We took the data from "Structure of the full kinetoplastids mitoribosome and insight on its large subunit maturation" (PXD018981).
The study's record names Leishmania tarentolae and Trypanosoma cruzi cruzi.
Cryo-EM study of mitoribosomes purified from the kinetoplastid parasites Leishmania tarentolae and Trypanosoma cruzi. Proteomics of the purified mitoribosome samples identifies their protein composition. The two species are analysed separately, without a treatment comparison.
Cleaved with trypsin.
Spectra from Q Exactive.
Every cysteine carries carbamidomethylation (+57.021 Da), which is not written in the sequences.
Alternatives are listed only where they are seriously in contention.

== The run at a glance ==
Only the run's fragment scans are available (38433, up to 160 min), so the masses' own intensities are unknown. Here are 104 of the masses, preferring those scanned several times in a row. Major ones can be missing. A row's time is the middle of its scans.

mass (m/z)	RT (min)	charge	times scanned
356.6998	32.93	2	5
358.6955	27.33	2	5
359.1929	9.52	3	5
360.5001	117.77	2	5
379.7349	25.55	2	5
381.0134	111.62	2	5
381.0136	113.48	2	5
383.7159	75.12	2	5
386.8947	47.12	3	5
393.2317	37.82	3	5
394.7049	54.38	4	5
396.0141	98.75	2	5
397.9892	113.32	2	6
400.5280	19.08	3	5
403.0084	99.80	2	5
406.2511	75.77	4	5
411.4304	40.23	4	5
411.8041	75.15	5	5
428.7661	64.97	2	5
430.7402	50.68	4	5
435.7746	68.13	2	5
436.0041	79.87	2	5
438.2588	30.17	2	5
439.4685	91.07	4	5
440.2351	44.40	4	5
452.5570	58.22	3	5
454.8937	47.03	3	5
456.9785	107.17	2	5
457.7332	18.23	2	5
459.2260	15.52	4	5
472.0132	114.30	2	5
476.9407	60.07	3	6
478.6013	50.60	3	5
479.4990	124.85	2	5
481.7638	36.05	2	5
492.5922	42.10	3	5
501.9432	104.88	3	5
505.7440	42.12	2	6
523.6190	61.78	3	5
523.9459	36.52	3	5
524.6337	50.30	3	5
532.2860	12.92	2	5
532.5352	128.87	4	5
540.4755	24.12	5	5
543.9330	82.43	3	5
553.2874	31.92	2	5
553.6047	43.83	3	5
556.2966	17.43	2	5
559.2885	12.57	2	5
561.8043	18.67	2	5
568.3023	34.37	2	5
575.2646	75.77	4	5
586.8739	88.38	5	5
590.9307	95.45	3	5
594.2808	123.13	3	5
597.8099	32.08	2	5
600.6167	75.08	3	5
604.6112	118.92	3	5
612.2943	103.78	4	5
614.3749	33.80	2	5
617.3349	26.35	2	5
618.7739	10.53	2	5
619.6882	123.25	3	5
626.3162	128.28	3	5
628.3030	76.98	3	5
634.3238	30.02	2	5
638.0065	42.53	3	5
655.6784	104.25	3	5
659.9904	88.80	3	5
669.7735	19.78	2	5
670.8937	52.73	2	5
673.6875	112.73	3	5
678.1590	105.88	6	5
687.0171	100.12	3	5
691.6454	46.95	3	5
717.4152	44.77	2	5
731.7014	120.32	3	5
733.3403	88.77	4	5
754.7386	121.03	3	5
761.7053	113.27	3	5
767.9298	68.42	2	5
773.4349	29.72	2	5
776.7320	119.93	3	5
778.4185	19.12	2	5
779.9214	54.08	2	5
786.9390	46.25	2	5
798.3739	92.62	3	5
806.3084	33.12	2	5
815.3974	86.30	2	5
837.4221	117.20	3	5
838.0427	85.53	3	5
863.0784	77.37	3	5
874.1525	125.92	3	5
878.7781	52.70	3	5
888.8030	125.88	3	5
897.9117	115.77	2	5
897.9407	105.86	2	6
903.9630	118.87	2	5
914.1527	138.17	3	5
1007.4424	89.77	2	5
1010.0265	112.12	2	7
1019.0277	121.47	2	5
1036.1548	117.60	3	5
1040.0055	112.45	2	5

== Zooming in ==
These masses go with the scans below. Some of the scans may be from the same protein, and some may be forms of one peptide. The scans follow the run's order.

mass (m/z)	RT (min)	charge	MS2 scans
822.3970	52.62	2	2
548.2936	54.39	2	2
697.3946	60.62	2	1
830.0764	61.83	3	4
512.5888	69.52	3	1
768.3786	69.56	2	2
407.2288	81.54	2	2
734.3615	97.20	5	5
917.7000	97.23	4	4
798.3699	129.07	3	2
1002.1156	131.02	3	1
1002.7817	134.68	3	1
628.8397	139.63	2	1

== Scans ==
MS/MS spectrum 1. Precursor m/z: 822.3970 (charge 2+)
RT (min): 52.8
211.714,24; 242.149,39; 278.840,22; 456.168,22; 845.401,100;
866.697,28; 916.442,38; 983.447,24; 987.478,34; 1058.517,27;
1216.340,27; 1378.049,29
Ranking:
#1 LQTGADAAAPTEDAGGAK (prob. 90%)
Fragment assignments: 845.401 (y9) | 916.442 (y10) | 987.478 (y11) | 1058.517 (y12) | 242.149 (b2)

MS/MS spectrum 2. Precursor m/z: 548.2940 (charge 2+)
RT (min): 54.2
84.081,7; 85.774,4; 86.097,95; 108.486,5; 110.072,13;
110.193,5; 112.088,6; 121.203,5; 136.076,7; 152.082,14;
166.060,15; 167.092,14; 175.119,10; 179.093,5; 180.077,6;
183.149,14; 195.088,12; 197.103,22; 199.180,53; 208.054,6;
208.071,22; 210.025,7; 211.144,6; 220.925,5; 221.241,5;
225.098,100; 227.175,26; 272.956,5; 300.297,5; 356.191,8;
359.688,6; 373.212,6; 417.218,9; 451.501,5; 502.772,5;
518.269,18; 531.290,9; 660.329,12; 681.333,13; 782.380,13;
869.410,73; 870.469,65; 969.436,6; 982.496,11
Ranking:
#1 ILSTYTAGNR (prob. 99%)
Fragment assignments: 175.119 (y1) | 417.218 (y4) | 518.269 (y5) | 681.333 (y6) | 782.380 (y7) | 869.410 (y8) | 982.496 (y9) | 227.175 (b2) | 199.180 (a2) | 86.097 (L/I immonium) | 112.088 (R-NH3 immonium) | 136.076 (Y immonium)

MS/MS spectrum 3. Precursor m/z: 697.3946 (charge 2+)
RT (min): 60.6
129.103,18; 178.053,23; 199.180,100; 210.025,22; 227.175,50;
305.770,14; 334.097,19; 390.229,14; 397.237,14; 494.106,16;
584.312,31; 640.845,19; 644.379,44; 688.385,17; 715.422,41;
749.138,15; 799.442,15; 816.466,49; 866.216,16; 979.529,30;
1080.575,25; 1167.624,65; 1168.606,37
Against scan 2, the neutral mass is about 298.20 Da heavier. Shared peaks include scan 2's b2. Shifted by that mass: that scan's y4 to 715.422 (y7 here), y5 to 816.466 (y8 here), y6 to 979.529 (y9 here), y7 to 1080.575 (y10 here), y8 to 1167.624 (y11 here).
Ranking:
#1 ILSTYTAGNRGLK (prob. 99%)
Fragment assignments: 644.379 (y6) | 715.422 (y7) | 816.466 (y8) | 979.529 (y9) | 1080.575 (y10) | 1167.624 (y11) | 584.312 (y11++) | 640.845 (y12++) | 227.175 (b2) | 129.103 (y1-H2O) | 799.442 (y8-NH3) | 397.237 (b4-H2O) | 199.180 (a2) | 688.385 (parent-H2O++)

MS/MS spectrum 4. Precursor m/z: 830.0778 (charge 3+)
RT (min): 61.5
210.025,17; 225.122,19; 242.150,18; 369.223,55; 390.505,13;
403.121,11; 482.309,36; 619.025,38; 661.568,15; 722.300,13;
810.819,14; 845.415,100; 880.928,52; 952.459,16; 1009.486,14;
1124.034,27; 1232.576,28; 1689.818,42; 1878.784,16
Ranking:
#1 LQTGADAAAPTEDAGGAKEHDIPPR (prob. 90%)
Fragment assignments: 369.223 (y3) | 482.309 (y4) | 1689.818 (y16) | 845.415 (y16++) | 880.928 (y17++) | 1009.486 (y20++) | 1124.034 (y23++) | 242.150 (b2) | 225.122 (b2-NH3)

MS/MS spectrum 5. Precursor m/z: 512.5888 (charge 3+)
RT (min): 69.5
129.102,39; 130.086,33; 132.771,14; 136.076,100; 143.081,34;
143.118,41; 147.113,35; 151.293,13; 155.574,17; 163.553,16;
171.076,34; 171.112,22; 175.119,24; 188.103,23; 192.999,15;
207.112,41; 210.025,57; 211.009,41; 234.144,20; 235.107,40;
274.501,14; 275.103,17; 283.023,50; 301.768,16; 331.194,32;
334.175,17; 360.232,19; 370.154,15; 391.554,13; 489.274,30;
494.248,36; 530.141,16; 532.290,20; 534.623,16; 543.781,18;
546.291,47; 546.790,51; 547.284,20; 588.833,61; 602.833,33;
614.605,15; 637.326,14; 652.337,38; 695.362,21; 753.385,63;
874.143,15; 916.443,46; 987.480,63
Ranking:
#1 NTYAVAYTYEGKR (prob. 99%)
Fragment assignments: 175.119 (y1) | 360.232 (y3) | 489.274 (y4) | 652.337 (y5) | 753.385 (y6) | 916.443 (y7) | 987.480 (y8) | 494.248 (y8++) | 543.781 (y9++) | 188.103 (a2) | 334.175 (internal YAV) | 136.076 (Y immonium)

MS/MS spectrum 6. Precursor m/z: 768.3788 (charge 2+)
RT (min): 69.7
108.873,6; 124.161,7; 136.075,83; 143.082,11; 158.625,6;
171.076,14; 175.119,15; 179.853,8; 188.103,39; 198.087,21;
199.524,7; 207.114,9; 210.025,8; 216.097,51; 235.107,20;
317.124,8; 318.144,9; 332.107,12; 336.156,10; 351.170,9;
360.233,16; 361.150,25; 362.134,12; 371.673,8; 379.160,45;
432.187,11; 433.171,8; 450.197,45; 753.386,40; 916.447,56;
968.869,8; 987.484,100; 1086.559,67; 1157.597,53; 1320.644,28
The same neutral mass as scan 5, in a different charge state and at about the same time. Shared peaks include that scan's y1, y3, y6, y7 and y8.
Ranking:
#1 NTYAVAYTYEGKR (prob. 99%)
Fragment assignments: 175.119 (y1) | 360.233 (y3) | 753.386 (y6) | 916.447 (y7) | 987.484 (y8) | 1086.559 (y9) | 1157.597 (y10) | 1320.644 (y11) | 216.097 (b2) | 379.160 (b3) | 450.197 (b4) | 198.087 (b2-H2O) | 361.150 (b3-H2O) | 362.134 (b3-NH3) | 432.187 (b4-H2O) | 433.171 (b4-NH3) | 188.103 (a2) | 351.170 (a3) | 207.114 (internal YA-CO) | 235.107 (internal YA) | 318.144 (internal TYA-H2O) | 336.156 (internal TYA) | 136.075 (Y immonium)

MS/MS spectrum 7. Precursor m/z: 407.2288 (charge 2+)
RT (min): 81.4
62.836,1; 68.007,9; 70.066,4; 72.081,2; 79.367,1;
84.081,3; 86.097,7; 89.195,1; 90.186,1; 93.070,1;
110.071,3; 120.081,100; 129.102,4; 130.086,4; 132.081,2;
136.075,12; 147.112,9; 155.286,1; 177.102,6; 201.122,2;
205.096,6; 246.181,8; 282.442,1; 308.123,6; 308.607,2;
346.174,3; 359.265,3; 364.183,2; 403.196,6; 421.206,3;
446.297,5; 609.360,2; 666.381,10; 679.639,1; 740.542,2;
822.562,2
Ranking:
#1 FGYSLVK (prob. 99%)
Fragment assignments: 147.112 (y1) | 246.181 (y2) | 359.265 (y3) | 446.297 (y4) | 609.360 (y5) | 666.381 (y6) | 205.096 (b2) | 129.102 (y1-H2O) | 130.086 (y1-NH3) | 177.102 (a2) | 201.122 (internal SL) | 308.123 (internal GYS) | 346.174 (internal YSL-H2O) | 364.183 (internal YSL) | 421.206 (internal GYSL) | 72.081 (V immonium) | 84.081 (K-NH3 immonium) | 86.097 (L/I immonium) | 120.081 (F immonium) | 136.075 (Y immonium)

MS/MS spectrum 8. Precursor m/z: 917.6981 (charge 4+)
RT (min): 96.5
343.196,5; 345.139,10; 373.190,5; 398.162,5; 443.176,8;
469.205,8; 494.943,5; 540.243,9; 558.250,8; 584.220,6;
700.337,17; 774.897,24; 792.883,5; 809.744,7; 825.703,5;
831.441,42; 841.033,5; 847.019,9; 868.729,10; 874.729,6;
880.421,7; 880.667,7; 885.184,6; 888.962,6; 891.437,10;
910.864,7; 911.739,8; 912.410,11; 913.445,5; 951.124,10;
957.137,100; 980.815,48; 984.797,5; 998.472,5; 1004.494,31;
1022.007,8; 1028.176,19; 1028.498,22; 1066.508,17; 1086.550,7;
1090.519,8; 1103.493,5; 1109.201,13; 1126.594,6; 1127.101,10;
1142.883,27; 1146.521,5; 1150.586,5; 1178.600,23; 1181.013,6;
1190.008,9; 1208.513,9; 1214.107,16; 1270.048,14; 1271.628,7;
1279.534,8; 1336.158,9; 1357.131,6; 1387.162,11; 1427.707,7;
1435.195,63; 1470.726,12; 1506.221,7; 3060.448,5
Ranking:
#1 LQTGADAAAPTEDAGGAKEHDIPPRVLGNDYFQSR (prob. 90%)
Fragment assignments: 700.337 (y5) | 774.897 (y13++) | 831.441 (y14++) | 888.962 (y15++) | 1022.007 (y17++) | 1178.600 (y21++) | 1214.107 (y22++) | 809.744 (y22+++) | 1271.628 (y23++) | 1336.158 (y24++) | 1435.195 (y26++) | 957.137 (y26+++) | 1470.726 (y27++) | 980.815 (y27+++) | 1506.221 (y28++) | 1004.494 (y28+++) | 1028.176 (y29+++) | 1066.508 (y30+++) | 1109.201 (y32+++) | 1142.883 (y33+++) | 343.196 (b3) | 373.190 (y3-NH3) | 913.445 (parent-NH3++++) | 345.139 (internal TGAD) | 443.176 (internal PTED)

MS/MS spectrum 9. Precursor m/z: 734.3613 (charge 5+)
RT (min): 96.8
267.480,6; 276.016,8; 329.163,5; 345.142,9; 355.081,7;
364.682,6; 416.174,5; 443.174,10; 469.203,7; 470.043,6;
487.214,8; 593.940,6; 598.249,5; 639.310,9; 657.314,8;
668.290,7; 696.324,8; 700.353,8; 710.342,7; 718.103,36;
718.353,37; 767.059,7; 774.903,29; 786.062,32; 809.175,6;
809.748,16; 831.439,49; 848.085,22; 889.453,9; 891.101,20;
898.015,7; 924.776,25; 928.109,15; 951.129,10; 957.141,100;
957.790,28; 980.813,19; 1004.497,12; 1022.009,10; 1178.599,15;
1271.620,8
Same neutral mass as scan 8, in a different charge state and at about the same time. Recurring here: that scan's y14++, y17++, y21++, y22+++, y23++, y26+++, y27+++ and y28+++.
Ranking:
#1 LQTGADAAAPTEDAGGAKEHDIPPRVLGNDYFQSR (prob. 90%)
Fragment assignments: 700.353 (y5) | 774.903 (y13++) | 831.439 (y14++) | 1022.009 (y17++) | 767.059 (y20+++) | 1178.599 (y21++) | 786.062 (y21+++) | 809.748 (y22+++) | 1271.620 (y23++) | 848.085 (y23+++) | 891.101 (y24+++) | 924.776 (y25+++) | 957.141 (y26+++) | 980.813 (y27+++) | 1004.497 (y28+++) | 657.314 (b7) | 639.310 (b7-H2O) | 710.342 (b8-H2O) | 345.142 (internal TGAD)

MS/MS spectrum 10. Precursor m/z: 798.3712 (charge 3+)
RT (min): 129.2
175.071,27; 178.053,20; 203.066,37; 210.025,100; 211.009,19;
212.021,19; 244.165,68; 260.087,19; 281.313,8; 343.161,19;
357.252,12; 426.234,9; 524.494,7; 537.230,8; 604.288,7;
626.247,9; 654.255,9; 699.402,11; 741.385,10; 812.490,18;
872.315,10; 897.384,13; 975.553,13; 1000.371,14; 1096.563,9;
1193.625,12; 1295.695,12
Ranking:
#1 SDGSTDN(+0.98)GHQVTSMYLNDLLPK (prob. 85%)
Fragment assignments: 244.165 (y2) | 357.252 (y3) | 699.402 (y6) | 812.490 (y7) | 975.553 (y8) | 1193.625 (y10) | 203.066 (b2) | 260.087 (b3) | 872.315 (b9) | 1000.371 (b10) | 175.071 (a2) | 343.161 (internal LND)

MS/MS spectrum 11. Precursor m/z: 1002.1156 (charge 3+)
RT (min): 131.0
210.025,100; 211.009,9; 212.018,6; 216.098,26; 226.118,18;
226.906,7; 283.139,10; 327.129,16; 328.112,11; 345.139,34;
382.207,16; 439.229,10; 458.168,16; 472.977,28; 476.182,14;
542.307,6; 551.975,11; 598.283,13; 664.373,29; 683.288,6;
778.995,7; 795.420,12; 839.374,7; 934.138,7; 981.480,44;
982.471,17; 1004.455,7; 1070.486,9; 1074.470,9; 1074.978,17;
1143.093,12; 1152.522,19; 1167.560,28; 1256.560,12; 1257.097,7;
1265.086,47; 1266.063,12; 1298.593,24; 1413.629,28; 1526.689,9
Ranking:
#1 QSEMPQGVTDYNQLDMWGEMPKYTR (prob. 99%)
Fragment assignments: 439.229 (y3) | 664.373 (y5) | 795.420 (y6) | 981.480 (y8) | 1167.560 (y9) | 1298.593 (y10) | 1413.629 (y11) | 1526.689 (y12) | 1074.470 (y17++) | 1152.522 (y19++) | 1265.086 (y21++) | 216.098 (b2) | 345.139 (b3) | 476.182 (b4) | 1256.560 (y21-NH3++) | 327.129 (b3-H2O) | 328.112 (b3-NH3) | 458.168 (b4-H2O) | 683.288 (b6-H2O) | 839.374 (b8-H2O) | 226.118 (internal PQ) | 283.139 (internal PQG) | 382.207 (internal PQGV) | 598.283 (internal PQGVTD) | 1074.978 (y17++ 13C)

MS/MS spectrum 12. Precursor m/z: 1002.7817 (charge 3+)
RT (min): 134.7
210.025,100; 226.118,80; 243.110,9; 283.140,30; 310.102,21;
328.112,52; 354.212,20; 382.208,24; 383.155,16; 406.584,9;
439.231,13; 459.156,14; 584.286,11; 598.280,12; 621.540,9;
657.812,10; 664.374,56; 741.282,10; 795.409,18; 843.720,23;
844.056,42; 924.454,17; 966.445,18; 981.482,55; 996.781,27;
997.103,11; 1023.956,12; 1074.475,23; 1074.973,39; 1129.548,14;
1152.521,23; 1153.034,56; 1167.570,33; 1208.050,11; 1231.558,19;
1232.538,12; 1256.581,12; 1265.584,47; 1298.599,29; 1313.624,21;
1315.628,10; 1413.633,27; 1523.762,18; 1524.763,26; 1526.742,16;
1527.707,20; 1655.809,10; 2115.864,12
Ranking:
#1 QSEMPQGVTDYNQLDMWGEMPKYTR with an M+2 precursor (prob. 80%)
#2 QSEMPQ(+0.98)GVTDYNQLDMWGEMPKYTR with an M+1 precursor (prob. 10%)
#3 Q(+0.98)SEMPQGVTDYNQLDMWGEMPKYTR with an M+1 precursor (prob. 10%)
Deamidation and a 13C precursor both add about 1 Da.
Fragment assignments, assuming the first: 439.231 (y3) | 664.374 (y5) | 795.409 (y6) | 924.454 (y7) | 981.482 (y8) | 1167.570 (y9) | 584.286 (y9++) | 1298.599 (y10) | 1413.633 (y11) | 1526.742 (y12) | 966.445 (y15++) | 1023.956 (y16++) | 1074.475 (y17++) | 1152.521 (y19++) | 1208.050 (y20-NH3++) | 1256.581 (y21-NH3++) | 328.112 (b3-NH3) | 459.156 (b4-NH3) | 741.282 (b7-NH3) | 283.140 (internal PQG) | 382.208 (internal PQGV) | 598.280 (internal PQGVTD) | 1074.973 (y17++ 13C)

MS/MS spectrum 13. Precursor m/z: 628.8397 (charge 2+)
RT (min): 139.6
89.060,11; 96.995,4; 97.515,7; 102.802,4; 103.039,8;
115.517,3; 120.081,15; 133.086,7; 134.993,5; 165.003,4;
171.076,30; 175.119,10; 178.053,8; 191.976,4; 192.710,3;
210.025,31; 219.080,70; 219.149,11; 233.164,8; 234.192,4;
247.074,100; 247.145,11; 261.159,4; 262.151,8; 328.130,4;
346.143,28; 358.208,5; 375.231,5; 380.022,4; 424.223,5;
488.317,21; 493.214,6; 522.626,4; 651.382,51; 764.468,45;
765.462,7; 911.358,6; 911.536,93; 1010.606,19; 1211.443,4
Ranking:
#1 DMVFLYLISR (prob. 99%)
Fragment assignments: 175.119 (y1) | 262.151 (y2) | 375.231 (y3) | 488.317 (y4) | 651.382 (y5) | 764.468 (y6) | 911.536 (y7) | 1010.606 (y8) | 247.074 (b2) | 346.143 (b3) | 493.214 (b4) | 358.208 (y3-NH3) | 328.130 (b3-H2O) | 219.080 (a2) | 219.149 (internal VF-CO) | 233.164 (internal FL-CO) | 247.145 (internal VF) | 261.159 (internal FL) | 424.223 (internal FLY) | 120.081 (F immonium)

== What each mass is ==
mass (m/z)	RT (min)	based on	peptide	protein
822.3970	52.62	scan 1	LQTGADAAAPTEDAGGAK	Uncharacterized protein (A0A2V2XA37)
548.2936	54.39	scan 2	ILSTYTAGNR	Uncharacterized protein (A0A2V2XA37)
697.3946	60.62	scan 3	ILSTYTAGNRGLK	Uncharacterized protein (A0A2V2XA37)
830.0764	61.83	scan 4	LQTGADAAAPTEDAGGAKEHDIPPR	Uncharacterized protein (A0A2V2XA37)
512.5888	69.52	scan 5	NTYAVAYTYEGKR	Uncharacterized protein (A0A2V2XA37)
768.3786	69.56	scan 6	NTYAVAYTYEGKR	Uncharacterized protein (A0A2V2XA37)
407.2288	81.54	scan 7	FGYSLVK	Uncharacterized protein (A0A2V2XA37)
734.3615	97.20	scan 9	LQTGADAAAPTEDAGGAKEHDIPPRVLGNDYFQSR	Uncharacterized protein (A0A2V2XA37)
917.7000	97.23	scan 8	LQTGADAAAPTEDAGGAKEHDIPPRVLGNDYFQSR	Uncharacterized protein (A0A2V2XA37)
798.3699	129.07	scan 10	SDGSTDN(+0.98)GHQVTSMYLNDLLPK	Uncharacterized protein (A0A2V2XA37)
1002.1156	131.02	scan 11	QSEMPQGVTDYNQLDMWGEMPKYTR	Uncharacterized protein (A0A2V2XA37)
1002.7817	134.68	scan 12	QSEMPQGVTDYNQLDMWGEMPKYTR with an M+2 precursor (uncertain)	Uncharacterized protein (A0A2V2XA37)
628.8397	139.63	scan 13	DMVFLYLISR	Uncharacterized protein (A0A2V2XA37)

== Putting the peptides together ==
- Scans 1, 2, 3, 4, 5, 6, 7, 8, 9, 10, 11, 12 and 13: 10 peptides of Uncharacterized protein (C3747_19g297, A0A2V2XA37, Trypanosoma cruzi). These scans cover residues 123-199, 202-227 and 235-256 of its 325 residues.